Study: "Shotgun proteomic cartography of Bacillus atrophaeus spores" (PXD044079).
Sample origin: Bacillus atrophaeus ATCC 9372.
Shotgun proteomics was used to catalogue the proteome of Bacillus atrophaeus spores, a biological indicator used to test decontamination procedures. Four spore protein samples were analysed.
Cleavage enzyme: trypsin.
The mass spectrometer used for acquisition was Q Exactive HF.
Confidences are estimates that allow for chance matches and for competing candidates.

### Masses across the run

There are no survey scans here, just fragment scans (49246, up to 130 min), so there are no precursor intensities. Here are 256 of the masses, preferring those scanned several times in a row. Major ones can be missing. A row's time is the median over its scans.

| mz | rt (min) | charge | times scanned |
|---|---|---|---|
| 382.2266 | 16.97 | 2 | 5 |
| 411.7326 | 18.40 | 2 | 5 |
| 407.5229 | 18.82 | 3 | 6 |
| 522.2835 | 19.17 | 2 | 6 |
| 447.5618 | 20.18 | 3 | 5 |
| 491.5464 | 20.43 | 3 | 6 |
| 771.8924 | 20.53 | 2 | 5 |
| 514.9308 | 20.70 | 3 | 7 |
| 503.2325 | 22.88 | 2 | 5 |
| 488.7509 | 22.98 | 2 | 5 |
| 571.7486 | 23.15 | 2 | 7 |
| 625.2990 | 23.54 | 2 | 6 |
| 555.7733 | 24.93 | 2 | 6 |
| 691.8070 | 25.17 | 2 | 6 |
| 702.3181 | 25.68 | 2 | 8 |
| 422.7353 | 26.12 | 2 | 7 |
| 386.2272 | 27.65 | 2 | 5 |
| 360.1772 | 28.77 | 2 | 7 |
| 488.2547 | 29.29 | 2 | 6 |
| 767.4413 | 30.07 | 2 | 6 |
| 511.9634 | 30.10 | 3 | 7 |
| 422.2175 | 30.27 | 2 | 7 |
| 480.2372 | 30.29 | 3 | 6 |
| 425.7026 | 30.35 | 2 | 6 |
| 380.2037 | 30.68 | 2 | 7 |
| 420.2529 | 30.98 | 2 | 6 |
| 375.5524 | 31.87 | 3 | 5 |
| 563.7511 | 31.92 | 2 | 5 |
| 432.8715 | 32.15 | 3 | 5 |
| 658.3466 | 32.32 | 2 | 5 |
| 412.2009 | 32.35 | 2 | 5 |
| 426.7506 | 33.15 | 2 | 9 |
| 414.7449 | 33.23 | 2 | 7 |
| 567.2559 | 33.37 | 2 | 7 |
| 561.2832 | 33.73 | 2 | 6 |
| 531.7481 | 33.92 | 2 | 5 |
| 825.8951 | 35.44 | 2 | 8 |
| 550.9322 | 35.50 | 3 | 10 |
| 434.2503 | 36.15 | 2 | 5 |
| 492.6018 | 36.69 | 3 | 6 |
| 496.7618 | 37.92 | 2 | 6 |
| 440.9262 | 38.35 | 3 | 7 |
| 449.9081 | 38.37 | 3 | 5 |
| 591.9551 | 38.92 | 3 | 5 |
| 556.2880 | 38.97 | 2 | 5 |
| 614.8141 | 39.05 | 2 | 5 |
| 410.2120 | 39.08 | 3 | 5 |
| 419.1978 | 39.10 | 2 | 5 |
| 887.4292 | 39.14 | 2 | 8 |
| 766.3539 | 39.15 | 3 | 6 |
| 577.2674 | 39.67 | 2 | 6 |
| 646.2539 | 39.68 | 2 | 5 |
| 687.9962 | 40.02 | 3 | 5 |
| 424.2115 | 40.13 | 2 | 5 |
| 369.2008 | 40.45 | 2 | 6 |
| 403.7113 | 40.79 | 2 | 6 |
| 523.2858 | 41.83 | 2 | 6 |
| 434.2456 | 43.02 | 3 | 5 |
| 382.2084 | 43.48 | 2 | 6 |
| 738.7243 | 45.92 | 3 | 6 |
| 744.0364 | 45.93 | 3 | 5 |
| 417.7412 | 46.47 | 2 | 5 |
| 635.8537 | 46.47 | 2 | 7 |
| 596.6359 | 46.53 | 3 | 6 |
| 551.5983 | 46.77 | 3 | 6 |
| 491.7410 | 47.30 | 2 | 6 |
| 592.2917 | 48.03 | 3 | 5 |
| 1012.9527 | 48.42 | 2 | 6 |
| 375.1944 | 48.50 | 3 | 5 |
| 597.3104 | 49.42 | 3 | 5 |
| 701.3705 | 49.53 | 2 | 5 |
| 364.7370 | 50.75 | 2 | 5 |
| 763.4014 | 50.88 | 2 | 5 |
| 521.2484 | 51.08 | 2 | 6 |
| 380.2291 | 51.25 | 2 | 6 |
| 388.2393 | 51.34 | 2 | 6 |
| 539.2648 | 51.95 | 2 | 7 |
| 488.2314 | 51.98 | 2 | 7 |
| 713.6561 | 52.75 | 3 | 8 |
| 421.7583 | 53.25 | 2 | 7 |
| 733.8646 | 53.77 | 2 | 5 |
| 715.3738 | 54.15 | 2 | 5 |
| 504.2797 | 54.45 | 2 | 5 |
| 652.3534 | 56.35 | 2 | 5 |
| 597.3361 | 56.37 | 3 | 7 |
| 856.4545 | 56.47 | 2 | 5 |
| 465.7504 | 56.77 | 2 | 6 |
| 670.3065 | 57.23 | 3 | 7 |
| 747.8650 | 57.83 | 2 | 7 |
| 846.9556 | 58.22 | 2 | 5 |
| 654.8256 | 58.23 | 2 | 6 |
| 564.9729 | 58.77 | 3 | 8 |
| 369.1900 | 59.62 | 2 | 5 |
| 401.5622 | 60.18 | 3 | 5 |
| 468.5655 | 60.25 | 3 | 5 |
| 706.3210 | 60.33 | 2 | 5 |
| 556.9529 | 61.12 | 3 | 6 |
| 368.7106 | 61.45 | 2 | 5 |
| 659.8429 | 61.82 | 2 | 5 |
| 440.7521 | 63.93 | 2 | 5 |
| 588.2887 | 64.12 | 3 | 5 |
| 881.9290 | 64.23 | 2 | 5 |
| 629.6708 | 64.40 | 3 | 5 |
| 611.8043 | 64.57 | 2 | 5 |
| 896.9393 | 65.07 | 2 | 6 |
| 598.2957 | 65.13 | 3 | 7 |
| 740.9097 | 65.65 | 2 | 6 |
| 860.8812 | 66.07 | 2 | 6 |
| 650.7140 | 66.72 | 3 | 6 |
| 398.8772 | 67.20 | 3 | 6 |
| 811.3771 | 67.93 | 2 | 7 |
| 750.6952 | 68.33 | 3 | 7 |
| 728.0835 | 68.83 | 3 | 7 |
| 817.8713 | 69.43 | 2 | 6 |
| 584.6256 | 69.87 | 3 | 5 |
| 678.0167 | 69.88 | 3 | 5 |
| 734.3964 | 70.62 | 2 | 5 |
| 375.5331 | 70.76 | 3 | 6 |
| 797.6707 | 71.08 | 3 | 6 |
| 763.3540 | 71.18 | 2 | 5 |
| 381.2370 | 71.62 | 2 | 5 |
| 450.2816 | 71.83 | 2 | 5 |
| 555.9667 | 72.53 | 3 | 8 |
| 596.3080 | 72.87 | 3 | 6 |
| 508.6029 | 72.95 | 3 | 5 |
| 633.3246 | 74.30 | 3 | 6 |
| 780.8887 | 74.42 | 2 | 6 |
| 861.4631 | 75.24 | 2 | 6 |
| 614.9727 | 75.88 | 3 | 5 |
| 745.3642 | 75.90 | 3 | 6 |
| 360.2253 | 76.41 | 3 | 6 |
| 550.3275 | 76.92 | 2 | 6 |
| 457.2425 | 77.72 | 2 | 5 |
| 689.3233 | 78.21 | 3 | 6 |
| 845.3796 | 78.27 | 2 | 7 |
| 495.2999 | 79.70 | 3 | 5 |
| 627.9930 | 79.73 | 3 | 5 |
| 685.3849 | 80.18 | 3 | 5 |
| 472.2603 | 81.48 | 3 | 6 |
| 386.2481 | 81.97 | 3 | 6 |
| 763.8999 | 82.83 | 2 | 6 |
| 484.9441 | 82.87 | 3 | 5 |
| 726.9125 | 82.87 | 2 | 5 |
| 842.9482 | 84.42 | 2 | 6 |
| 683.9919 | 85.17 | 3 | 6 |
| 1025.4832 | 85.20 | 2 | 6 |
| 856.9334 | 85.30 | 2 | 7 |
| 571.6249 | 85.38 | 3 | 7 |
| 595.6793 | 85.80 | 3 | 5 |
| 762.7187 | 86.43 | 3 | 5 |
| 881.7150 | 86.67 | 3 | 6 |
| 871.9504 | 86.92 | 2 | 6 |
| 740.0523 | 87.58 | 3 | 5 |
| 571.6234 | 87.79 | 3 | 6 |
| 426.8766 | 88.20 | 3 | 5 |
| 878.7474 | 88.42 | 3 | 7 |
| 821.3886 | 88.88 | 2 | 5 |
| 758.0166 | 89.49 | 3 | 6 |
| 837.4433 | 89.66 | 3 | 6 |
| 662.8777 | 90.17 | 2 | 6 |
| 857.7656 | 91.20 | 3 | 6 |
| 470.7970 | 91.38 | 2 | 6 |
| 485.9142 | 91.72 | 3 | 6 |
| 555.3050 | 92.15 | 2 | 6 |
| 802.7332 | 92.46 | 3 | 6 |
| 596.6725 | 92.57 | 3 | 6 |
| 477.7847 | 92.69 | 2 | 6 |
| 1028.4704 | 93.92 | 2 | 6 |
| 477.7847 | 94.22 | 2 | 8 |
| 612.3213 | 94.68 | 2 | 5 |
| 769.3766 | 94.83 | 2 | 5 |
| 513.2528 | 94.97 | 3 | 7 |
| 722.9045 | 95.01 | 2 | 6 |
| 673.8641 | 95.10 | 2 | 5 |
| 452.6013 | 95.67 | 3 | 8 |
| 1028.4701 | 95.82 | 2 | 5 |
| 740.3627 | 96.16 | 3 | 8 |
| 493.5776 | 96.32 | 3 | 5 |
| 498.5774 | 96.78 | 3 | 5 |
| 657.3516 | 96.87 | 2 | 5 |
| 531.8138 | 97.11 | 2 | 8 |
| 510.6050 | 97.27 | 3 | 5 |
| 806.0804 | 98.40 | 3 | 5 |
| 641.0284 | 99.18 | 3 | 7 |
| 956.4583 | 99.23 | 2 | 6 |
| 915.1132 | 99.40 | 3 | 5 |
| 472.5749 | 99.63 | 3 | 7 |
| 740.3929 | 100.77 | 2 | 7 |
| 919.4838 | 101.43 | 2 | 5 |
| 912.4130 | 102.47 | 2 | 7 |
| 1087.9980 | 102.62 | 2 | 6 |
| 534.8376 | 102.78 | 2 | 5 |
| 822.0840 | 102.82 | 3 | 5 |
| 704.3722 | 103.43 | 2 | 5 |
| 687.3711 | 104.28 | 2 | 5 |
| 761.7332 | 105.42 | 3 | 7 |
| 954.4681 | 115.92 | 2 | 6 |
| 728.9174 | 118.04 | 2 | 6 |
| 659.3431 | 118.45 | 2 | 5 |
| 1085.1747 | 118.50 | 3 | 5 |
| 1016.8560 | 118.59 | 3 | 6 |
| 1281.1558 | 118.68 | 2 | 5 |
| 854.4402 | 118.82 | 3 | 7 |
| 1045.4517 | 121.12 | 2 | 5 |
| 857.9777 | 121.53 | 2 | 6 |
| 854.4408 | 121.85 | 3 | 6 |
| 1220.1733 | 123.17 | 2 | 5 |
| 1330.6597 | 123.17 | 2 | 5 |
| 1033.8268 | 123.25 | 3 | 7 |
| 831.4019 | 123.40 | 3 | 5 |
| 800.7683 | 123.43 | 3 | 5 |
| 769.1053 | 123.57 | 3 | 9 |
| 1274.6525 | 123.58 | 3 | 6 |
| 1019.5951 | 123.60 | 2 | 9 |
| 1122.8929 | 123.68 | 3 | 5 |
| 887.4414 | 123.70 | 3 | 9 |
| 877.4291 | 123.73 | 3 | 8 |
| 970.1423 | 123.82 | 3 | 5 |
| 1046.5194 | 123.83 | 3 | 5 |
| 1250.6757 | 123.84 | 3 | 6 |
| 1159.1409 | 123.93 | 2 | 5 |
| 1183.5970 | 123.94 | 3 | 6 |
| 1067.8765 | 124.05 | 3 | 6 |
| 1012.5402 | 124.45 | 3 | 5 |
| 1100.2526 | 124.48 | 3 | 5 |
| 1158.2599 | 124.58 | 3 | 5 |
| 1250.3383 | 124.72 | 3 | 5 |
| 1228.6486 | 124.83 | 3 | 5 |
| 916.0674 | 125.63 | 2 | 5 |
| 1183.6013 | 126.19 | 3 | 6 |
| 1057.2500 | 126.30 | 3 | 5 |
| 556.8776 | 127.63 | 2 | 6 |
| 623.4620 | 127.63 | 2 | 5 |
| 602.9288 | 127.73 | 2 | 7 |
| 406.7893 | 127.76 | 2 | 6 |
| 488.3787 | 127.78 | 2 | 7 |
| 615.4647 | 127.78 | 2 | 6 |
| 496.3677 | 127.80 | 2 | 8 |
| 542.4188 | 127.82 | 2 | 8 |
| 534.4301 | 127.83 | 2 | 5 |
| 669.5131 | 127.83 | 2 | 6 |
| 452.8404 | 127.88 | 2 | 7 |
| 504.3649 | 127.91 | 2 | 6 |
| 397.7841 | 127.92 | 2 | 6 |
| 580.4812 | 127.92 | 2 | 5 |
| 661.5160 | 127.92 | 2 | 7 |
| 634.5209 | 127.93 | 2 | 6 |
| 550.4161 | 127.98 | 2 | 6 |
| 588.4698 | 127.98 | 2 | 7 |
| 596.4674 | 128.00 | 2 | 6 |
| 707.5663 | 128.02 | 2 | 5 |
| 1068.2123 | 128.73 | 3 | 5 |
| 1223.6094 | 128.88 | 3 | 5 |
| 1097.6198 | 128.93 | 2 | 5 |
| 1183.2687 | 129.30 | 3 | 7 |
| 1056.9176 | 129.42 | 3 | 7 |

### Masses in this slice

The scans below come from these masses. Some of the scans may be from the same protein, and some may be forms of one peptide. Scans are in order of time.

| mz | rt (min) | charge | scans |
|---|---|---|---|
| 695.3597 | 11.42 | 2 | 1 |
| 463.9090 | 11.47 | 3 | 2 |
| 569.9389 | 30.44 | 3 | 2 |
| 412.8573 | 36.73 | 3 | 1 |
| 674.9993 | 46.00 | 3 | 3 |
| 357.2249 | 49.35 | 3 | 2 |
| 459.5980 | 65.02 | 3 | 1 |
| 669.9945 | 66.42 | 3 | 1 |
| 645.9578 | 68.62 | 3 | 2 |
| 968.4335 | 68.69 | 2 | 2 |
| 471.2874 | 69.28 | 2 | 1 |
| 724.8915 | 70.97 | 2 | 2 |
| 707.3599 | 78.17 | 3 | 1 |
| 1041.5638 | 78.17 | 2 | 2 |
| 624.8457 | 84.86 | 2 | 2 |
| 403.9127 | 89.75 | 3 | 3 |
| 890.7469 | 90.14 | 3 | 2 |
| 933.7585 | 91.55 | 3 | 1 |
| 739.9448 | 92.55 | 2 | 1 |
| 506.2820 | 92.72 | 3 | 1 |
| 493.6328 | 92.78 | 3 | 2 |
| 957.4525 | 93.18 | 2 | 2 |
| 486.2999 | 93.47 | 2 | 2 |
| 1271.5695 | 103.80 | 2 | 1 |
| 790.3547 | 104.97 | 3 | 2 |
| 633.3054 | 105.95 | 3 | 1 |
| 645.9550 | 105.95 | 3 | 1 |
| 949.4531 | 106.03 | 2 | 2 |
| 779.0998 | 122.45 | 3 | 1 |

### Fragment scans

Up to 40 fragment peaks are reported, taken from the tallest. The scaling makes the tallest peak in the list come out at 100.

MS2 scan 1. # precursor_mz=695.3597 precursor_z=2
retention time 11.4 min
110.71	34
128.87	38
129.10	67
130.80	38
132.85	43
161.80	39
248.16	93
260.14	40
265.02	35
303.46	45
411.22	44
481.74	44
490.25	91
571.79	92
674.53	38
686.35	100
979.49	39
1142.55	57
Interpretation: KIRDEHEAYTK (uncertain)
Protein: Rieske [2Fe-2S] oxygenase (BATR1942_02845, A0ABM5LUR7), if the peptide is right
Peak identities: y1-H2O 129.10, y2 248.16, y3 411.22, b8-NH3²⁺ 481.74, b8²⁺ 490.25, b9²⁺ 571.79, precursor-H2O²⁺ 686.35, b8 979.49, b9 1142.55

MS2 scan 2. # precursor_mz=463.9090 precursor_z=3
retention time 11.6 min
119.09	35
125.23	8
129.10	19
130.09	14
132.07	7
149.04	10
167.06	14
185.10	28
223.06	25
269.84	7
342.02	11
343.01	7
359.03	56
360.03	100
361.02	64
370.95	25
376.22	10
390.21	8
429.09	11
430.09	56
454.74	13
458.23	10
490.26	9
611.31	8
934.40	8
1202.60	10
Interpretation: KIRDEHEAYTK (probable)
Protein: Rieske [2Fe-2S] oxygenase (BATR1942_02845, A0ABM5LUR7)
Peak identities: y1-H2O 129.10, y1-NH3 130.09, b6²⁺ 390.21, b7²⁺ 454.74, precursor-NH3³⁺ 458.23, b8²⁺ 490.26, y5 611.31

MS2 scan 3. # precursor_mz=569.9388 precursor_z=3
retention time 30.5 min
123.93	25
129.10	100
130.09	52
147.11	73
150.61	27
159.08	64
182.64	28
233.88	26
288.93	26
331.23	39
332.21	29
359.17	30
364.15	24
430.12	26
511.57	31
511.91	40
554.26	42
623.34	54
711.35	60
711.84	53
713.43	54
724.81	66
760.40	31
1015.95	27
Interpretation: TGQGKEMSEHYEALK (secure)
Protein: Rieske [2Fe-2S] oxygenase (BATR1942_02845, A0ABM5LUR7)
Peak identities: y1-H2O 129.10, y1-NH3 130.09, y1 147.11, b2 159.08, y3 331.23, internal-YEA 364.15, y9²⁺ 554.26, y5 623.34, y12²⁺ 711.35, b13²⁺ 724.81, y6 760.40

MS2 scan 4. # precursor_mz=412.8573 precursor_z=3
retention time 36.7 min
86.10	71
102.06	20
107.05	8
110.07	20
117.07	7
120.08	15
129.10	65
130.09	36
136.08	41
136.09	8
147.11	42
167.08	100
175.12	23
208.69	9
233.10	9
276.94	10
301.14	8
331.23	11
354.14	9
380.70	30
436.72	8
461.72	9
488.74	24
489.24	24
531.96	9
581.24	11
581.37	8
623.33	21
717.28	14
Against scan 3, this peptide measures about 471.24 Da lighter. Recurring here: scan 3's y1, y3 and y5.
Interpretation: EMSEHYEALK (secure)
Protein: Rieske [2Fe-2S] oxygenase (BATR1942_02845, A0ABM5LUR7)
Peak identities: immonium L/I 86.10, a1 102.06, immonium H 110.07, y1-H2O 129.10, y1-NH3 130.09, immonium Y 136.08, y1 147.11, a2 233.10, y3 331.23, internal-SEH 354.14, y6²⁺ 380.70, y8²⁺ 488.74, y8²⁺ M+1 489.24, y5 623.33

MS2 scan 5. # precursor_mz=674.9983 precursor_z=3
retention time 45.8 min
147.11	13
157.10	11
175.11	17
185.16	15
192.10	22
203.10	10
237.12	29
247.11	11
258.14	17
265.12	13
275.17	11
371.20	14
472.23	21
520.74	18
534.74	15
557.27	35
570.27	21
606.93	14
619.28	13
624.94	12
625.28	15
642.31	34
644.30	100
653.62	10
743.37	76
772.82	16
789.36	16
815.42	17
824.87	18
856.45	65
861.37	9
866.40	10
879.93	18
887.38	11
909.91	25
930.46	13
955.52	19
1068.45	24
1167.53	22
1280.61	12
Interpretation: YTEM[+15.9949]NGDKLVLVSGESHK (secure)
Protein: Rieske [2Fe-2S] oxygenase (BATR1942_02845, A0ABM5LUR7)
Peak identities: y1 147.11, a2 237.12, b2-H2O 247.11, b2 265.12, y3 371.20, b9²⁺ 534.74, y5 557.27, y6 644.30, y7 743.37, y15²⁺ 815.42, y8 856.45, y16²⁺ 879.93, y17²⁺ 930.46, y9 955.52, b10 1167.53, b11 1280.61

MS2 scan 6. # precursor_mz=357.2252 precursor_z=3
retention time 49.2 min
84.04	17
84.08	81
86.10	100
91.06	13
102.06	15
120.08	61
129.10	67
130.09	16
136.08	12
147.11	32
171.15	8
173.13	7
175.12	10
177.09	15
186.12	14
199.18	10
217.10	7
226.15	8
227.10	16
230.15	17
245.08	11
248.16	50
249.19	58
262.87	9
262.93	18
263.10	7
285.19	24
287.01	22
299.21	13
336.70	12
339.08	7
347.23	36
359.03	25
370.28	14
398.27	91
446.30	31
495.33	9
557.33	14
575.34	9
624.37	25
Interpretation: KGVLPEVVTK (secure)
Protein: Rieske [2Fe-2S] oxygenase (BATR1942_02845, A0ABM5LUR7)
Peak identities: immonium E-H2O 84.04, immonium K-NH3 84.08, immonium L/I 86.10, immonium E 102.06, y1-H2O 129.10, y1-NH3 130.09, y1 147.11, b2 186.12, internal-PE 227.10, y2-H2O 230.15, y2 248.16, b3 285.19, y6²⁺ 336.70, y3 347.23, a4 370.28, b4 398.27, y4 446.30, b5 495.33, y5-H2O 557.33, y5 575.34, b6 624.37

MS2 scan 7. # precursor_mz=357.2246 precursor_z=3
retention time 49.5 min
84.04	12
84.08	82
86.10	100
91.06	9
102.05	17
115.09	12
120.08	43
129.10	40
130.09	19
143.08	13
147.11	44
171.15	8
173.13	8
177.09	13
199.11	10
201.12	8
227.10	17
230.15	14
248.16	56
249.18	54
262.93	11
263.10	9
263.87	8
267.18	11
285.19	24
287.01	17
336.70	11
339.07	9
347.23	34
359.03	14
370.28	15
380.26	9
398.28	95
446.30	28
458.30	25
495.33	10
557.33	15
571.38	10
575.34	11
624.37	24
The same precursor as scan 6 and at about the same time. The peaks in common include scan 6's b5, b6, y1, y2, y3, y4, y5 and y6²⁺.
Interpretation: KGVLPEVVTK (secure)
Protein: Rieske [2Fe-2S] oxygenase (BATR1942_02845, A0ABM5LUR7)
Peak identities: immonium E-H2O 84.04, immonium K-NH3 84.08, immonium L/I 86.10, immonium E 102.05, y1-H2O 129.10, y1-NH3 130.09, y1 147.11, internal-VT-CO 173.13, internal-PE-CO 199.11, internal-VT 201.12, internal-PE 227.10, y2-H2O 230.15, y2 248.16, b3-H2O 267.18, b3 285.19, y6²⁺ 336.70, y3 347.23, a4 370.28, b4-H2O 380.26, b4 398.28, y4 446.30, b5 495.33, y5-H2O 557.33, y5 575.34, b6 624.37

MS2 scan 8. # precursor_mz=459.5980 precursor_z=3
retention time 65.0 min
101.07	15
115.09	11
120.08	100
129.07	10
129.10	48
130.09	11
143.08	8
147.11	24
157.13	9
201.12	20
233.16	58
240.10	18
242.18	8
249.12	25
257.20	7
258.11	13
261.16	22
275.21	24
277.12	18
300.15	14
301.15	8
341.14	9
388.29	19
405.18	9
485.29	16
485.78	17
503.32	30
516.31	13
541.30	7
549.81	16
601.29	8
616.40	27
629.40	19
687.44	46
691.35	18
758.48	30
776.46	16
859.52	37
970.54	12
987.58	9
Interpretation: IFEQTAALDIKK (secure)
Protein: Rieske [2Fe-2S] oxygenase (BATR1942_02845, A0ABM5LUR7)
Peak identities: immonium Q 101.07, internal-AA-CO 115.09, immonium F 120.08, y1-H2O 129.10, y1-NH3 130.09, internal-AA 143.08, y1 147.11, a2 233.16, internal-EQ-H2O 240.10, internal-IK 242.18, internal-FE-CO 249.12, y2-H2O 257.20, internal-EQ 258.11, b2 261.16, y2 275.21, internal-FE 277.12, internal-ALD 300.15, internal-QTA 301.15, y3 388.29, internal-FEQ 405.18, y9-H2O²⁺ 485.29, y9-NH3²⁺ 485.78, y4 503.32, y10-H2O²⁺ 549.81, b5-H2O 601.29, y5 616.40, y6 687.44, y7 758.48, y8 859.52, y9-NH3 970.54, y9 987.58

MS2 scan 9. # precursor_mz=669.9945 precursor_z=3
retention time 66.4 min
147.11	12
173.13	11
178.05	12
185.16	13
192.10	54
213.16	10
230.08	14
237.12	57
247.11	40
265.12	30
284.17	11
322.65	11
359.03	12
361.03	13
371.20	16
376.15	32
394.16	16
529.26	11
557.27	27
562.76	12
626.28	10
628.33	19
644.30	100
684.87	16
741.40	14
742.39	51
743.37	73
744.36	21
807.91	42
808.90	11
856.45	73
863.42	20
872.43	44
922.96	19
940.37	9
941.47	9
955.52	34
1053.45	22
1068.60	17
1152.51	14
Compared with scan 5, the neutral mass is about 15.01 Da lighter. The peaks in common include that scan's b2, y1, y3, y5, y6, y7, y8 and y9. Moved by the same mass, divided by the ion's charge: that scan's b10 to 1152.51, y15²⁺ to 807.91, y16²⁺ to 872.43, y17²⁺ to 922.96.
Interpretation: YTEMN[+0.9840]GDKLVLVSGESHK (secure)
Protein: Rieske [2Fe-2S] oxygenase (BATR1942_02845, A0ABM5LUR7)
Peak identities: y1 147.11, internal-LV-CO 185.16, internal-LV 213.16, a2 237.12, b2-H2O 247.11, b2 265.12, y2 284.17, y6²⁺ 322.65, y3 371.20, b3-H2O 376.15, b3 394.16, y5 557.27, y6-H2O 626.28, y6 644.30, y13²⁺ 684.87, y14²⁺ 742.39, y7 743.37, y15²⁺ 807.91, y8 856.45, y16-H2O²⁺ 863.42, y16²⁺ 872.43, y17²⁺ 922.96, b8 940.37, y9 955.52, b9 1053.45, y10 1068.60, b10 1152.51

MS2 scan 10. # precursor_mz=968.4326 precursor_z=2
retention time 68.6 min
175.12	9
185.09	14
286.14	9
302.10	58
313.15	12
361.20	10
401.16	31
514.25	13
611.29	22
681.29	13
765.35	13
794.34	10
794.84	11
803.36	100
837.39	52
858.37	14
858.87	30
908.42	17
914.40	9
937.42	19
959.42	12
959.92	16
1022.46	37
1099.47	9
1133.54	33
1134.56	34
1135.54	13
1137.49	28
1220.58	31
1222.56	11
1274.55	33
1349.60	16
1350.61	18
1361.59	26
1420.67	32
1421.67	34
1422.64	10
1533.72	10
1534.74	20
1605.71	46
Interpretation: TTQPFSHDNAPESYWR (secure)
Protein: Rieske [2Fe-2S] oxygenase (BATR1942_02845, A0ABM5LUR7)
Peak identities: y1 175.12, b2-H2O 185.09, b3-H2O 313.15, y2 361.20, y4 611.29, y11²⁺ 681.29, y13-NH3²⁺ 794.84, y13²⁺ 803.36, y6 837.39, y14-H2O²⁺ 858.37, y14-NH3²⁺ 858.87, y7 908.42, b8 914.40, precursor-H2O²⁺ 959.42, precursor-NH3²⁺ 959.92, y8 1022.46, b10 1099.47, y9 1137.49, y10 1274.55, y11 1361.59, y13 1605.71
Looks chimeric with: DGEVLAESPVTAKDDMEK (2+), giving b3 302.10, b4 401.16, b5 514.25, y10 1133.54, y11 1220.58

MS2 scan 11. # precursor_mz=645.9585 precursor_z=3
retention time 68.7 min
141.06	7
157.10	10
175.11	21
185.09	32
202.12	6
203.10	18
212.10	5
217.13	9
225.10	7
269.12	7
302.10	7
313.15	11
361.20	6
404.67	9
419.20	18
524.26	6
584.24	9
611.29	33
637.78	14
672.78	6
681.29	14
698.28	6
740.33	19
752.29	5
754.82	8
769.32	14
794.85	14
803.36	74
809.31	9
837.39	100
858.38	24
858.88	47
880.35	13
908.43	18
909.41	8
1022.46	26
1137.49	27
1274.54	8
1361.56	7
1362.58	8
Same neutral mass as scan 10, in a different charge state and at about the same time. The peaks in common include that scan's y6, y7, y8, y9, y10, y11, y11²⁺ and y13²⁺.
Interpretation: TTQPFSHDNAPESYWR (secure)
Protein: Rieske [2Fe-2S] oxygenase (BATR1942_02845, A0ABM5LUR7)
Peak identities: a2 175.11, b2-H2O 185.09, b2 203.10, internal-SH 225.10, b3-H2O 313.15, y2 361.20, y6²⁺ 419.20, y3 524.26, internal-PFSHD 584.24, y4 611.29, y10²⁺ 637.78, y11-NH3²⁺ 672.78, y11²⁺ 681.29, b13-NH3²⁺ 698.28, y5 740.33, y12²⁺ 754.82, y13-NH3²⁺ 794.85, y13²⁺ 803.36, y6 837.39, y14-H2O²⁺ 858.38, y14-NH3²⁺ 858.88, y7 908.43, y8 1022.46, y9 1137.49, y10 1274.54, y11 1361.56, y11 M+1 1362.58

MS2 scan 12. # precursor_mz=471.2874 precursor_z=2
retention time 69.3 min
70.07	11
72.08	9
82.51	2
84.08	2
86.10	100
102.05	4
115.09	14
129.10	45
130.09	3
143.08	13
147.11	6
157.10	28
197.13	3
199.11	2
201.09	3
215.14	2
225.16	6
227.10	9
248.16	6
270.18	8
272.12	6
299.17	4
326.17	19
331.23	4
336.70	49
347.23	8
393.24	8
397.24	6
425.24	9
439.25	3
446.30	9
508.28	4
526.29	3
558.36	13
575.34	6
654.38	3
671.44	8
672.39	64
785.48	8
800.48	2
Against scan 7, this peptide measures about 128.09 Da lighter. Recurring here: that scan's y1, y2, y3, y4, y5 and y6²⁺. Shifted by that mass: scan 7's b3 to 157.10 (b2 here), b4 to 270.18 (b3 here).
Interpretation: GVLPEVVTK (secure)
Protein: Rieske [2Fe-2S] oxygenase (BATR1942_02845, A0ABM5LUR7)
Peak identities: immonium P 70.07, immonium V 72.08, immonium K-NH3 84.08, immonium L/I 86.10, immonium E 102.05, a2 129.10, y1-NH3 130.09, y1 147.11, b2 157.10, internal-PE-CO 199.11, y4-NH3²⁺ 215.14, internal-PE 227.10, y2 248.16, b3 270.18, internal-PEV 326.17, y6²⁺ 336.70, y3 347.23, y7²⁺ 393.24, internal-PEVV 425.24, internal-VLPE 439.25, y4 446.30, internal-PEVVT 526.29, y5 575.34, y6-H2O 654.38, y6 672.39, y7 785.48
Looks chimeric with: AAELGGIAIK (2+), giving b2 143.08, b3 272.12, y3 331.23, y6 558.36, y7 671.44, y8 800.48

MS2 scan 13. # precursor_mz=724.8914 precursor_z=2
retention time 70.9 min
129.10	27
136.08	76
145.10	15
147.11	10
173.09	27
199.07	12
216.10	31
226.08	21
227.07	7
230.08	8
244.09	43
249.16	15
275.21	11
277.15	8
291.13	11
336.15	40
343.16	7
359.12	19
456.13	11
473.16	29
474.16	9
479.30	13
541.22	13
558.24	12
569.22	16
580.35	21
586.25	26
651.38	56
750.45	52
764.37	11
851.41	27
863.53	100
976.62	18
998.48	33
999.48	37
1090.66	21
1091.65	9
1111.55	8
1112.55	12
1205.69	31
Interpretation: NEDNILVATGFKK (secure)
Protein: Rieske [2Fe-2S] oxygenase (BATR1942_02845, A0ABM5LUR7)
Peak identities: y1-H2O 129.10, y1 147.11, a2 216.10, b2-H2O 226.08, b2-NH3 227.07, internal-DN 230.08, b2 244.09, y2 275.21, internal-DNI 343.16, b3 359.12, b4-NH3 456.13, b4 473.16, y4 479.30, b5-NH3 569.22, y5 580.35, b5 586.25, y6 651.38, y7 750.45, y8 863.53, y9 976.62, y10 1090.66, y11 1205.69
Looks chimeric with: TAYLFSSTSNVEK (2+), giving b2 173.09, b3 336.15, y7 764.37, y8 851.41, y9 998.48

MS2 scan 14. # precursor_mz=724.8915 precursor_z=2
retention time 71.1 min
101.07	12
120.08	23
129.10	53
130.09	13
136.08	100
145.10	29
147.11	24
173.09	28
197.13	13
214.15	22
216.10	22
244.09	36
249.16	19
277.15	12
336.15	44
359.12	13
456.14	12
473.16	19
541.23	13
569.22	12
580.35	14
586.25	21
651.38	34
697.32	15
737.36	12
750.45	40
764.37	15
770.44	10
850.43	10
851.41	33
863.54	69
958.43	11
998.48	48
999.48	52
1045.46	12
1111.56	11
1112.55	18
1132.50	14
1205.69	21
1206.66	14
Same precursor as scan 13 and at about the same time. Recurring here: that scan's b4, b5, y1, y5, y6, y7, y8 and y11.
Interpretation: NEDNILVATGFKK (secure)
Protein: Rieske [2Fe-2S] oxygenase (BATR1942_02845, A0ABM5LUR7)
Peak identities: immonium F 120.08, y1-H2O 129.10, y1-NH3 130.09, internal-AT-CO 145.10, y1 147.11, internal-AT 173.09, a2 216.10, b2 244.09, b3 359.12, b4-NH3 456.14, b4 473.16, b5-NH3 569.22, y5 580.35, b5 586.25, y6 651.38, y7 750.45, b8-H2O 851.41, y8 863.54, y11 1205.69

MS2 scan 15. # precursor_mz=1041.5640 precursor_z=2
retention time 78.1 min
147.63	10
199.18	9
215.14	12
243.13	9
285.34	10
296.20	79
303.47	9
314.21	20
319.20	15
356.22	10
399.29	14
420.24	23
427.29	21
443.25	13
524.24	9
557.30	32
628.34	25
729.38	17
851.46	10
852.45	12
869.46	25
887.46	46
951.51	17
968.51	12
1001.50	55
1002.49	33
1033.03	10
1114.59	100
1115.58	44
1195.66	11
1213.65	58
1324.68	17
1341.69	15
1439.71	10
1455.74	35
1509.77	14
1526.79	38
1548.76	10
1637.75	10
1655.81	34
Interpretation: VTLIEANQVLNGTTAHTTAK (secure)
Protein: Rieske [2Fe-2S] oxygenase (BATR1942_02845, A0ABM5LUR7)
Peak identities: internal-TL 215.14, internal-IE 243.13, b3-H2O 296.20, b3 314.21, y3 319.20, internal-LIE 356.22, a4 399.29, y4 420.24, b4 427.29, y5 557.30, y6 628.34, y7 729.38, b8-H2O 851.46, b8-NH3 852.45, b8 869.46, y9 887.46, b9-NH3 951.51, b19²⁺ 968.51, y10 1001.50, precursor-NH3²⁺ 1033.03, y11 1114.59, b11 1195.66, y12 1213.65, y13-NH3 1324.68, y13 1341.69, y14 1455.74, y15-NH3 1509.77, y15 1526.79, y16 1655.81

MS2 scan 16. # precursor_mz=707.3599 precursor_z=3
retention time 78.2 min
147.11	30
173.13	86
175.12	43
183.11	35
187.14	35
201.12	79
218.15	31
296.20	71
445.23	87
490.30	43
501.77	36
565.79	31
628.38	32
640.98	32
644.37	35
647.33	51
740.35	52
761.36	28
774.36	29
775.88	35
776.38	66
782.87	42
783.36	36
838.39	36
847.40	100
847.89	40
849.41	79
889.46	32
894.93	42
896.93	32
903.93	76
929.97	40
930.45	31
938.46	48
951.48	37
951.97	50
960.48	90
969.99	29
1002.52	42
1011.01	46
Interpretation: VTLIEANQVLNGTTAHTTAK, carrying a calcium ion in place of two protons (+37.947 Da) at an undetermined site (uncertain)
Protein: Rieske [2Fe-2S] oxygenase (BATR1942_02845, A0ABM5LUR7), if the peptide is right
Peak identities: y1 147.11, a2 173.13, b2-H2O 183.11, b2 201.12, y2 218.15, b3-H2O 296.20, b7-H2O 761.36, y16-H2O²⁺ 838.39, y16²⁺ 847.40, y17-H2O²⁺ 894.93, y17²⁺ 903.93, y18-H2O²⁺ 951.48, b18²⁺ 951.97, y18²⁺ 960.48, y19²⁺ 1011.01

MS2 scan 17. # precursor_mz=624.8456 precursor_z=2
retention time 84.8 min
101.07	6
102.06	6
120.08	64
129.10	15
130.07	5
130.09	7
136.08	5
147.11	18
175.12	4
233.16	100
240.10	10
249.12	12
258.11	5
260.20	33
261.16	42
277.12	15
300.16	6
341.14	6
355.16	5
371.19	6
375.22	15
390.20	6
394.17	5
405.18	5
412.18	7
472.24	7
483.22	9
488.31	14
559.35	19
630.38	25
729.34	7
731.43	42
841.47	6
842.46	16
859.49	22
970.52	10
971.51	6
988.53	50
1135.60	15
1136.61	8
Compared with scan 8, this peptide measures about 128.10 Da lighter. Shared peaks include scan 8's b2 and y1. Shifted by that mass: that scan's y3 to 260.20 (y2 here), y4 to 375.22 (y3 here), y5 to 488.31 (y4 here), y6 to 559.35 (y5 here), y7 to 630.38 (y6 here).
Interpretation: IFEQTAALDIK (secure)
Protein: Rieske [2Fe-2S] oxygenase (BATR1942_02845, A0ABM5LUR7)
Peak identities: immonium Q 101.07, immonium E 102.06, immonium F 120.08, y1-H2O 129.10, y1-NH3 130.09, y1 147.11, a2 233.16, internal-EQ-H2O 240.10, internal-FE-CO 249.12, internal-EQ 258.11, y2 260.20, b2 261.16, internal-FE 277.12, internal-ALD 300.16, internal-AALD 371.19, y3 375.22, b3 390.20, internal-FEQ 405.18, y4 488.31, y5 559.35, y6 630.38, y7 731.43, y8-H2O 841.47, y8-NH3 842.46, y8 859.49, y9-H2O 970.52, y9-NH3 971.51, y9 988.53, y10 1135.60

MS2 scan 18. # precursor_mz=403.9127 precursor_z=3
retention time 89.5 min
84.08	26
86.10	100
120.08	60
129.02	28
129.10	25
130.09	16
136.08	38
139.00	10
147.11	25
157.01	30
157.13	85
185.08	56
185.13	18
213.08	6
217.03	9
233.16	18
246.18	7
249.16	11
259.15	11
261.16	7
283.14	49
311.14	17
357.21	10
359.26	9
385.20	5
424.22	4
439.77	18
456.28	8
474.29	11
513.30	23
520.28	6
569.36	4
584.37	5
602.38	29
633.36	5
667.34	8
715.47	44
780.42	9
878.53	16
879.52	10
Interpretation: ALFYIKDIVK (secure)
Protein: Rieske [2Fe-2S] oxygenase (BATR1942_02845, A0ABM5LUR7)
Peak identities: immonium K-NH3 84.08, immonium L/I 86.10, immonium F 120.08, y1-H2O 129.10, y1-NH3 130.09, immonium Y 136.08, y1 147.11, a2 157.13, b2 185.13, internal-LF-CO 233.16, y2 246.18, internal-LF 261.16, internal-FY-CO 283.14, internal-FY 311.14, internal-IKD 357.21, y3 359.26, internal-LFY 424.22, y7²⁺ 439.77, y4-H2O 456.28, y4 474.29, y8²⁺ 513.30, internal-YIKD 520.28, y5-H2O 584.37, y5 602.38, y6 715.47, y7 878.53

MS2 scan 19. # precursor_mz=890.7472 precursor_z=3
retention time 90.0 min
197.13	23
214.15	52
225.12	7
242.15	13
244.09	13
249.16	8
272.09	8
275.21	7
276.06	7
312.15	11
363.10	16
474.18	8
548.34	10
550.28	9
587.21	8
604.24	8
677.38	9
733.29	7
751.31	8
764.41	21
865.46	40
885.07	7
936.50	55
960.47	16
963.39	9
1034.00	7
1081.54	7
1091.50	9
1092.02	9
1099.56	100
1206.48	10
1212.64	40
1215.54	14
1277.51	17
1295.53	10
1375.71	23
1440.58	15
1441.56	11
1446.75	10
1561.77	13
Interpretation: QISC[+57.0215]DFTEQDAYIYATSESSVKK (secure)
Protein: Rieske [2Fe-2S] oxygenase (BATR1942_02845, A0ABM5LUR7)
Peak identities: a2 214.15, b2-NH3 225.12, b2 242.15, internal-QD 244.09, y2 275.21, internal-C[+57.0215]D 276.06, b3-NH3 312.15, internal-SC[+57.0215]D 363.10, internal-TEQD 474.18, y5 548.34, y10²⁺ 550.28, b5-NH3 587.21, b5 604.24, y6 677.38, b6-H2O 733.29, b6 751.31, y7 764.41, y8 865.46, precursor-NH3³⁺ 885.07, y9 936.50, y17²⁺ 960.47, b8-H2O 963.39, y18²⁺ 1034.00, y19²⁺ 1091.50, y10 1099.56, b10-H2O 1206.48, y11 1212.64, b11-H2O 1277.51, b11 1295.53, y12 1375.71, b12-H2O 1440.58, b12-NH3 1441.56, y13 1446.75, y14 1561.77

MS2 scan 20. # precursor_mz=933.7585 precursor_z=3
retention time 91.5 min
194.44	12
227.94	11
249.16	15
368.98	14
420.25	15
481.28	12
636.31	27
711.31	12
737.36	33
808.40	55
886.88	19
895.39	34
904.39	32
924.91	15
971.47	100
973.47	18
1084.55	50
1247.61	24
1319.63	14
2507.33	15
Interpretation: EKQISC[+57.0215]DFTEQDAYIYATSESSVK (probable)
Protein: Rieske [2Fe-2S] oxygenase (BATR1942_02845, A0ABM5LUR7)
Peak identities: y4 420.25, b4-H2O 481.28, y6 636.31, y7 737.36, y8 808.40, y9 971.47, y10 1084.55, y11 1247.61

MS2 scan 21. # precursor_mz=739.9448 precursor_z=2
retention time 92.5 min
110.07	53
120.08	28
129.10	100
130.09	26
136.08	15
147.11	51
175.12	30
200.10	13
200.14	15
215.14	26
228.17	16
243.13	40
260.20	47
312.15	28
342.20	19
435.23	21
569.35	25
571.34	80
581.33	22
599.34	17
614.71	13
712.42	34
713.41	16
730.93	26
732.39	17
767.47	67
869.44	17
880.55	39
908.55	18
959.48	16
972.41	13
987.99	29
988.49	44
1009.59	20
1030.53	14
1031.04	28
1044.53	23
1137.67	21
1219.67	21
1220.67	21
Interpretation: ELVKELPVPVDIK (secure)
Protein: Rieske [2Fe-2S] oxygenase (BATR1942_02845, A0ABM5LUR7)
Peak identities: y1-H2O 129.10, y1-NH3 130.09, y1 147.11, a2 215.14, internal-VK 228.17, b2 243.13, y2 260.20, internal-PVD 312.15, b3 342.20, y10²⁺ 569.35, y5 571.34, b5-H2O 581.33, b5 599.34, b6 712.42, precursor-H2O²⁺ 730.93, y7 767.47, y8 880.55, b8 908.55, y9 1009.59

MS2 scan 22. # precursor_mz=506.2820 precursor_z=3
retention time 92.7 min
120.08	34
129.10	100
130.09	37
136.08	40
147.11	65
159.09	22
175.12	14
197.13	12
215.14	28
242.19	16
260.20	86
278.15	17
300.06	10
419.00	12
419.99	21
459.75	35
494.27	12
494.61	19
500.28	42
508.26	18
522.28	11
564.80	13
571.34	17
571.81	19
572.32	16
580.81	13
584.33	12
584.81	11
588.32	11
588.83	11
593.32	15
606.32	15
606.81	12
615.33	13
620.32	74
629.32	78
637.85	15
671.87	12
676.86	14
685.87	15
Compared with scan 21, this peptide measures about 37.95 Da heavier. Recurring here: that scan's y1, y2 and y5. Shifted by that mass, divided by the ion's charge: scan 21's y10²⁺ to 588.32.
Interpretation: ELVKELPVPVDIK with a calcium ion in place of two protons (+37.947 Da); the site is not settled (probable)
Protein: Rieske [2Fe-2S] oxygenase (BATR1942_02845, A0ABM5LUR7)
Peak identities: y1-H2O 129.10, y1-NH3 130.09, y1 147.11, internal-PV 197.13, a2 215.14, y2-H2O 242.19, y2 260.20, precursor-H2O³⁺ 500.28, b9²⁺ 522.28, y5 571.34, b10²⁺ 571.81, y10²⁺ 588.32, y10²⁺ M+1 588.83, b11-H2O²⁺ 620.32, b11²⁺ 629.32, y11²⁺ 637.85, b12-H2O²⁺ 676.86, b12²⁺ 685.87

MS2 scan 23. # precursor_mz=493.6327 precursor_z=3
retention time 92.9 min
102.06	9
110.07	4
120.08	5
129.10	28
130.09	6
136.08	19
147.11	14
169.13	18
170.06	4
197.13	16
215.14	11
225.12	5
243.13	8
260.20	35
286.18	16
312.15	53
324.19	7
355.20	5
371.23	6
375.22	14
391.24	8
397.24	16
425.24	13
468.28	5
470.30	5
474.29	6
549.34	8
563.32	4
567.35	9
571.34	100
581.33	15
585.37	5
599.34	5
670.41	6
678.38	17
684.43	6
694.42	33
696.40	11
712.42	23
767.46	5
Same neutral mass as scan 21, in a different charge state and at about the same time. Shared peaks include scan 21's b2, b5, b6, y1, y2, y5 and y7.
Interpretation: ELVKELPVPVDIK (secure)
Protein: Rieske [2Fe-2S] oxygenase (BATR1942_02845, A0ABM5LUR7)
Peak identities: a1 102.06, y1-H2O 129.10, y1-NH3 130.09, y1 147.11, internal-PV-CO 169.13, internal-PV 197.13, a2 215.14, b2-H2O 225.12, b2 243.13, y2 260.20, y5²⁺ 286.18, internal-PVD 312.15, b3-H2O 324.19, internal-KEL 371.23, y3 375.22, internal-PVDI 425.24, internal-KELP 468.28, b4 470.30, y4 474.29, y5 571.34, b5-H2O 581.33, b5 599.34, y6 670.41, a6 684.43, b6-H2O 694.42, b6 712.42, y7 767.46

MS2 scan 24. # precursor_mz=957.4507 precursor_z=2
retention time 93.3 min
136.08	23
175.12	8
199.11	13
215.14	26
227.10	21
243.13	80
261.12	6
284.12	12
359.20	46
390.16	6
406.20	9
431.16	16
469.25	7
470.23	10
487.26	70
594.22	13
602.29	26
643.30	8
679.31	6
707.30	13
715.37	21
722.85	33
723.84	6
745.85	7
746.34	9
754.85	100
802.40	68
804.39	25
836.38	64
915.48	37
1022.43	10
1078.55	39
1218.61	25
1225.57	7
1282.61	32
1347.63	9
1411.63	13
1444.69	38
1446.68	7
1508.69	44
Interpretation: IEYPEGM[+15.9949]YLSIDQPSR (secure)
Protein: Rieske [2Fe-2S] oxygenase (BATR1942_02845, A0ABM5LUR7)
Peak identities: immonium Y 136.08, y1 175.12, internal-PE-CO 199.11, a2 215.14, internal-PE 227.10, b2 243.13, internal-YP 261.12, internal-PEG 284.12, y3 359.20, internal-EYP 390.16, b3 406.20, internal-PEGM[+15.9949] 431.16, y4-H2O 469.25, y4-NH3 470.23, y4 487.26, internal-PEGM[+15.9949]Y 594.22, y5 602.29, y6 715.37, y13-CH4SO²⁺ 722.85, y13-H2O²⁺ 745.85, y13-NH3²⁺ 746.34, y13²⁺ 754.85, y7 802.40, y14-CH4SO²⁺ 804.39, y14²⁺ 836.38, y8 915.48, y9 1078.55, y11-CH4SO 1218.61, y10 1225.57, y11 1282.61, y12 1411.63, y13-CH4SO 1444.69, y13 1508.69

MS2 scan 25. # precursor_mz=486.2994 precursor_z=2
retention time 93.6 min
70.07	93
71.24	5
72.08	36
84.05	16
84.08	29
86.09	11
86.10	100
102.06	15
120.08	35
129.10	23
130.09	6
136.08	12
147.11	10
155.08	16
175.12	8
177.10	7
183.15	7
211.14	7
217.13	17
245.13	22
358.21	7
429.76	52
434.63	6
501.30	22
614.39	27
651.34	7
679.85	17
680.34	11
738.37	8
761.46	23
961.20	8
Interpretation: IPFIGPISK (secure)
Protein: Rieske [2Fe-2S] oxygenase (BATR1942_02845, A0ABM5LUR7)
Peak identities: immonium P 70.07, immonium K-NH3 84.08, immonium L/I 86.10, immonium F 120.08, y1-H2O 129.10, y1-NH3 130.09, y1 147.11, internal-GP 155.08, a2 183.15, b2 211.14, internal-PF-CO 217.13, internal-PF 245.13, b3 358.21, y8²⁺ 429.76, y5 501.30, y6 614.39, y7 761.46

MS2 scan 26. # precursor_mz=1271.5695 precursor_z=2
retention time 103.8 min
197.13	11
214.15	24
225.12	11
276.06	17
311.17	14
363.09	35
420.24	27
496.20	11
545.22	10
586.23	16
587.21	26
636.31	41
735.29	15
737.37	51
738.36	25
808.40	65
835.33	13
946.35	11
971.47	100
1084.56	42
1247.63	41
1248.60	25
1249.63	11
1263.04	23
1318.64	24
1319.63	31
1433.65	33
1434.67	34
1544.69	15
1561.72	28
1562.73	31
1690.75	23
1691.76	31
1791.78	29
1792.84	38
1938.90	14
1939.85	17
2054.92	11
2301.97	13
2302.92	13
Relative to scan 19, the neutral mass is about 128.10 Da lighter. Shifted by that mass: that scan's y5 to 420.24 (y4 here), y7 to 636.31 (y6 here), y8 to 737.37 (y7 here), y9 to 808.40 (y8 here), y10 to 971.47 (y9 here).
Interpretation: QISC[+57.0215]DFTEQDAYIYATSESSVK (secure)
Protein: Rieske [2Fe-2S] oxygenase (BATR1942_02845, A0ABM5LUR7)
Peak identities: a2 214.15, b2-NH3 225.12, internal-C[+57.0215]D 276.06, b3-H2O 311.17, internal-SC[+57.0215]D 363.09, y4 420.24, b5-H2O 586.23, b5-NH3 587.21, y6 636.31, y7 737.37, y8 808.40, b7-NH3 835.33, y9 971.47, y10 1084.56, y11 1247.63, precursor-NH3²⁺ 1263.04, y12 1318.64, y12 M+1 1319.63, y13 1433.65, y14-NH3 1544.69, y14 1561.72, y14 M+1 1562.73, y15 1690.75, y15 M+1 1691.76, y17 1938.90

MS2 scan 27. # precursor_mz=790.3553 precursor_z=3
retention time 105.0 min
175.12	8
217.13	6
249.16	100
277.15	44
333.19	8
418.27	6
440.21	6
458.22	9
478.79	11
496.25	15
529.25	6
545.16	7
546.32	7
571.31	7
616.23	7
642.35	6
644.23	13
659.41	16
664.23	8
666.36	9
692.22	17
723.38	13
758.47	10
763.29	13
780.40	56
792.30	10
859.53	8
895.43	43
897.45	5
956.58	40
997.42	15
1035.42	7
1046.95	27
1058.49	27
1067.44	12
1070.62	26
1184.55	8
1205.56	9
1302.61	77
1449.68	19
Interpretation: YIVC[+57.0215]C[+57.0215]SHFPFYDGGGLYSAR (secure)
Protein: Rieske [2Fe-2S] oxygenase (BATR1942_02845, A0ABM5LUR7)
Peak identities: y1 175.12, a2 249.16, b2 277.15, y3 333.19, y4 496.25, internal-HFPF 529.25, internal-C[+57.0215]C[+57.0215]SH 545.16, y6 666.36, y7 723.38, y8 780.40, y9 895.43, y17²⁺ 997.42, y18²⁺ 1046.95, y10 1058.49, b8 1067.44, y11 1205.56, y12 1302.61, y13 1449.68

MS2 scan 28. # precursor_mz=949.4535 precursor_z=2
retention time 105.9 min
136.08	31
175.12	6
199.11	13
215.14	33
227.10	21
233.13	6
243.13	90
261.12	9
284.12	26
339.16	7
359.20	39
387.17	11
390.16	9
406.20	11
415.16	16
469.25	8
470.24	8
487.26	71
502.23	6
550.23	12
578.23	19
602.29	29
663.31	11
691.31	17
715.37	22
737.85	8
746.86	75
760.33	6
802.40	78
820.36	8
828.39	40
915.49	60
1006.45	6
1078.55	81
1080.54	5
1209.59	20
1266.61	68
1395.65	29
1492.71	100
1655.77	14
Compared with scan 24, this peptide measures about 15.99 Da lighter. Shared peaks include scan 24's y1, y3, y4, y5, y6, y7, y8 and y9. Moved by the same mass, divided by the ion's charge: scan 24's y10 to 1209.59, y11 to 1266.61, y12 to 1395.65, y13 to 1492.71, y13²⁺ to 746.86.
Interpretation: IEYPEGMYLSIDQPSR (secure)
Protein: Rieske [2Fe-2S] oxygenase (BATR1942_02845, A0ABM5LUR7)
Peak identities: immonium Y 136.08, y1 175.12, internal-PE-CO 199.11, a2 215.14, internal-PE 227.10, internal-YP-CO 233.13, b2 243.13, internal-YP 261.12, internal-PEG 284.12, y3 359.20, internal-EYP 390.16, b3 406.20, internal-PEGM 415.16, y4-H2O 469.25, y4-NH3 470.24, y4 487.26, internal-PEGMY 578.23, y5 602.29, internal-PEGMYL 691.31, y6 715.37, y13-H2O²⁺ 737.85, y13²⁺ 746.86, y7 802.40, b7 820.36, y14²⁺ 828.39, y8 915.49, y9 1078.55, y10 1209.59, y11 1266.61, y12 1395.65, y13 1492.71, y14 1655.77

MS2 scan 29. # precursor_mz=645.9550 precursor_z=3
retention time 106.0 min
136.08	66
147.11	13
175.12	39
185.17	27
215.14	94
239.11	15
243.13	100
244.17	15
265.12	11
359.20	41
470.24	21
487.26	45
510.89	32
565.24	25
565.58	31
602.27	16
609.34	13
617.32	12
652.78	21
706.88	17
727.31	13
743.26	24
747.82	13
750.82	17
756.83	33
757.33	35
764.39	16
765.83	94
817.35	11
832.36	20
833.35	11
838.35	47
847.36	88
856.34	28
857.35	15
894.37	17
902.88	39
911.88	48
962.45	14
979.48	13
Interpretation: IEYPEGMYLSIDQPSR with a calcium ion in place of two protons (+37.947 Da); the site is not settled (uncertain)
Protein: Rieske [2Fe-2S] oxygenase (BATR1942_02845, A0ABM5LUR7), if the peptide is right
Peak identities: immonium Y 136.08, y1 175.12, a2 215.14, b2 243.13, y3 359.20, y4-NH3 470.24, y4 487.26, y13³⁺ 510.89, y14³⁺ 565.24, y14³⁺ M+1 565.58, y11²⁺ 652.78, y13-H2O²⁺ 756.83, y13-H2O²⁺ M+1 757.33, y13²⁺ 765.83, y14-H2O²⁺ 838.35, y14²⁺ 847.36, y15-H2O²⁺ 902.88, y15²⁺ 911.88

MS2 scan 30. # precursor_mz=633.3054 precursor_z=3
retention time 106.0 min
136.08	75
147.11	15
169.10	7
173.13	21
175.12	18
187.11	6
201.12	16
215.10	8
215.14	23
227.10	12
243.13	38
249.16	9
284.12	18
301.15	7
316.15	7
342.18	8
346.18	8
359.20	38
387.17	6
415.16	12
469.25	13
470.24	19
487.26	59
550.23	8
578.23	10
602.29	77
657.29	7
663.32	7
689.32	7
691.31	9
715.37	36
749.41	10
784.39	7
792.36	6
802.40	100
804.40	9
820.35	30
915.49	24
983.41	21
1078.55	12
Same neutral mass as scan 28, at another charge and at about the same time. The peaks in common include that scan's y1, y3, y4, y5, y6, y7, y8 and y9.
Interpretation: IEYPEGMYLSIDQPSR (secure)
Protein: Rieske [2Fe-2S] oxygenase (BATR1942_02845, A0ABM5LUR7)
Peak identities: immonium Y 136.08, internal-LS-CO 173.13, y1 175.12, internal-LS 201.12, a2 215.14, internal-PE 227.10, b2 243.13, internal-PEG 284.12, internal-SID 316.15, y3-NH3 342.18, y3 359.20, internal-PEGM 415.16, y4-H2O 469.25, y4-NH3 470.24, y4 487.26, internal-PEGMY 578.23, y5 602.29, b6 689.32, internal-PEGMYL 691.31, y6 715.37, y7-H2O 784.39, a7 792.36, y7 802.40, b7 820.35, y8 915.49, b8 983.41, y9 1078.55

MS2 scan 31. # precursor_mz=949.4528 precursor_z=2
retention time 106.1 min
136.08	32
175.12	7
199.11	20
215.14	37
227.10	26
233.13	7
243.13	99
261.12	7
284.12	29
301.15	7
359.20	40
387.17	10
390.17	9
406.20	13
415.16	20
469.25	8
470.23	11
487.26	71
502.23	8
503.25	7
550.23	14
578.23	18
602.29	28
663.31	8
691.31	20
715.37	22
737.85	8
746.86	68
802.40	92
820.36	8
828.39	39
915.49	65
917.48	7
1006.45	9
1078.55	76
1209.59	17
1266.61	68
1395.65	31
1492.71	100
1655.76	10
The same precursor as scan 28 and at about the same time. Shared peaks include that scan's y9, y10, y11, y12, y13, y13²⁺, y14 and y14²⁺.
Interpretation: IEYPEGMYLSIDQPSR (secure)
Protein: Rieske [2Fe-2S] oxygenase (BATR1942_02845, A0ABM5LUR7)
Peak identities: immonium Y 136.08, y1 175.12, internal-PE-CO 199.11, a2 215.14, internal-PE 227.10, internal-YP-CO 233.13, b2 243.13, internal-YP 261.12, internal-PEG 284.12, y3 359.20, internal-EYP 390.17, b3 406.20, internal-PEGM 415.16, y4-H2O 469.25, y4-NH3 470.23, y4 487.26, b4 503.25, internal-PEGMY 578.23, y5 602.29, internal-PEGMYL 691.31, y6 715.37, y13-H2O²⁺ 737.85, y13²⁺ 746.86, y7 802.40, y14²⁺ 828.39, y8 915.49, y9 1078.55, y10 1209.59, y11 1266.61, y12 1395.65, y13 1492.71, y14 1655.76

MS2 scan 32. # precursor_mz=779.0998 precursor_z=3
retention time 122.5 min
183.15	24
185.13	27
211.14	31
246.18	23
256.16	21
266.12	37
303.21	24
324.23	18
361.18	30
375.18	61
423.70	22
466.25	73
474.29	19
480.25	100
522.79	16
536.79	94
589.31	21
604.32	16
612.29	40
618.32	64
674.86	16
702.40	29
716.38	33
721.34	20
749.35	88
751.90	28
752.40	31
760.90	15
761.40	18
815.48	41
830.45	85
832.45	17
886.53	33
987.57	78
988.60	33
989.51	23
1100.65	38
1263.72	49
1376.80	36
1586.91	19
Interpretation: HQAQFHPLLYLTALLDDIVK (secure)
Protein: Rieske [2Fe-2S] oxygenase (BATR1942_02845, A0ABM5LUR7)
Peak identities: internal-PL-CO 183.15, internal-AL 185.13, internal-PL 211.14, y2 246.18, b2 266.12, internal-PLL 324.23, b6²⁺ 375.18, b7²⁺ 423.70, y4 474.29, b8²⁺ 480.25, b9²⁺ 536.79, y5 589.31, b5 612.29, b10²⁺ 618.32, b11²⁺ 674.86, y6 702.40, b12-H2O²⁺ 716.38, b6 749.35, b13-H2O²⁺ 751.90, b13-H2O²⁺ M+1 752.40, b13²⁺ 760.90, b13²⁺ M+1 761.40, y7 815.48, y8 886.53, y9 987.57, y10 1100.65, y11 1263.72, y12 1376.80

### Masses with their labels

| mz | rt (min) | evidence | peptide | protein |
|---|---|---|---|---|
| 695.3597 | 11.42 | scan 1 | KIRDEHEAYTK (uncertain) | Rieske [2Fe-2S] oxygenase (A0ABM5LUR7), if the peptide is right |
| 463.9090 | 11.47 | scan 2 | KIRDEHEAYTK | Rieske [2Fe-2S] oxygenase (A0ABM5LUR7) |
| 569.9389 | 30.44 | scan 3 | TGQGKEMSEHYEALK | Rieske [2Fe-2S] oxygenase (A0ABM5LUR7) |
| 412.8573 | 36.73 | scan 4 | EMSEHYEALK | Rieske [2Fe-2S] oxygenase (A0ABM5LUR7) |
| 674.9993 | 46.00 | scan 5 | YTEM[+15.9949]NGDKLVLVSGESHK | Rieske [2Fe-2S] oxygenase (A0ABM5LUR7) |
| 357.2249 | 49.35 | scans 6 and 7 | KGVLPEVVTK | Rieske [2Fe-2S] oxygenase (A0ABM5LUR7) |
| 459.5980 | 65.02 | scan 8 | IFEQTAALDIKK | Rieske [2Fe-2S] oxygenase (A0ABM5LUR7) |
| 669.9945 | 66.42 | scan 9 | YTEMN[+0.9840]GDKLVLVSGESHK | Rieske [2Fe-2S] oxygenase (A0ABM5LUR7) |
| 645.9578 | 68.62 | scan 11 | TTQPFSHDNAPESYWR | Rieske [2Fe-2S] oxygenase (A0ABM5LUR7) |
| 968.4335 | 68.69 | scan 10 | TTQPFSHDNAPESYWR | Rieske [2Fe-2S] oxygenase (A0ABM5LUR7) |
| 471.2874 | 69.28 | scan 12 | GVLPEVVTK | Rieske [2Fe-2S] oxygenase (A0ABM5LUR7) |
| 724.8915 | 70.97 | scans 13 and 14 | NEDNILVATGFKK | Rieske [2Fe-2S] oxygenase (A0ABM5LUR7) |
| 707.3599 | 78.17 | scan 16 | VTLIEANQVLNGTTAHTTAK plus a calcium ion in place of two protons (+37.947 Da), site not determined (only a guess) | Rieske [2Fe-2S] oxygenase (A0ABM5LUR7), if the peptide is right |
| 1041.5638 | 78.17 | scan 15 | VTLIEANQVLNGTTAHTTAK | Rieske [2Fe-2S] oxygenase (A0ABM5LUR7) |
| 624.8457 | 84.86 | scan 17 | IFEQTAALDIK | Rieske [2Fe-2S] oxygenase (A0ABM5LUR7) |
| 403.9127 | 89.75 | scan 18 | ALFYIKDIVK | Rieske [2Fe-2S] oxygenase (A0ABM5LUR7) |
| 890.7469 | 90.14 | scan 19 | QISC[+57.0215]DFTEQDAYIYATSESSVKK | Rieske [2Fe-2S] oxygenase (A0ABM5LUR7) |
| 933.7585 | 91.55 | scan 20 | EKQISC[+57.0215]DFTEQDAYIYATSESSVK | Rieske [2Fe-2S] oxygenase (A0ABM5LUR7) |
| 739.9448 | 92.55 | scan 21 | ELVKELPVPVDIK | Rieske [2Fe-2S] oxygenase (A0ABM5LUR7) |
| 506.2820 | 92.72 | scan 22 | ELVKELPVPVDIK plus a calcium ion in place of two protons (+37.947 Da), site not determined | Rieske [2Fe-2S] oxygenase (A0ABM5LUR7) |
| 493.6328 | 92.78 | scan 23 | ELVKELPVPVDIK | Rieske [2Fe-2S] oxygenase (A0ABM5LUR7) |
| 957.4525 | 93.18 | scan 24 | IEYPEGM[+15.9949]YLSIDQPSR | Rieske [2Fe-2S] oxygenase (A0ABM5LUR7) |
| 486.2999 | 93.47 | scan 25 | IPFIGPISK | Rieske [2Fe-2S] oxygenase (A0ABM5LUR7) |
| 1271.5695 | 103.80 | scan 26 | QISC[+57.0215]DFTEQDAYIYATSESSVK | Rieske [2Fe-2S] oxygenase (A0ABM5LUR7) |
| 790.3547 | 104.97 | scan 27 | YIVC[+57.0215]C[+57.0215]SHFPFYDGGGLYSAR | Rieske [2Fe-2S] oxygenase (A0ABM5LUR7) |
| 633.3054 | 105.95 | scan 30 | IEYPEGMYLSIDQPSR | Rieske [2Fe-2S] oxygenase (A0ABM5LUR7) |
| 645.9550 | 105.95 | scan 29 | IEYPEGMYLSIDQPSR plus a calcium ion in place of two protons (+37.947 Da), site not determined (only a guess) | Rieske [2Fe-2S] oxygenase (A0ABM5LUR7), if the peptide is right |
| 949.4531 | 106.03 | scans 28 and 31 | IEYPEGMYLSIDQPSR | Rieske [2Fe-2S] oxygenase (A0ABM5LUR7) |
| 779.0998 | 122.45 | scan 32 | HQAQFHPLLYLTALLDDIVK | Rieske [2Fe-2S] oxygenase (A0ABM5LUR7) |

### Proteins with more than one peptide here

- Scans 2, 3, 4, 5, 6, 7, 8, 9, 10, 11, 12, 13, 14, 15, 17, 18, 19, 20, 21, 22, 23, 24, 25, 26, 27, 28, 30, 31 and 32: 20 peptides of Rieske [2Fe-2S] oxygenase (BATR1942_02845, A0ABM5LUR7). These scans cover residues 2-17, 59-78, 109-153, 159-171, 178-197, 202-222, 231-250, 265-280, 284-316 and 343-364 of its 510 residues. Scans 1, 16 and 29 may belong here too.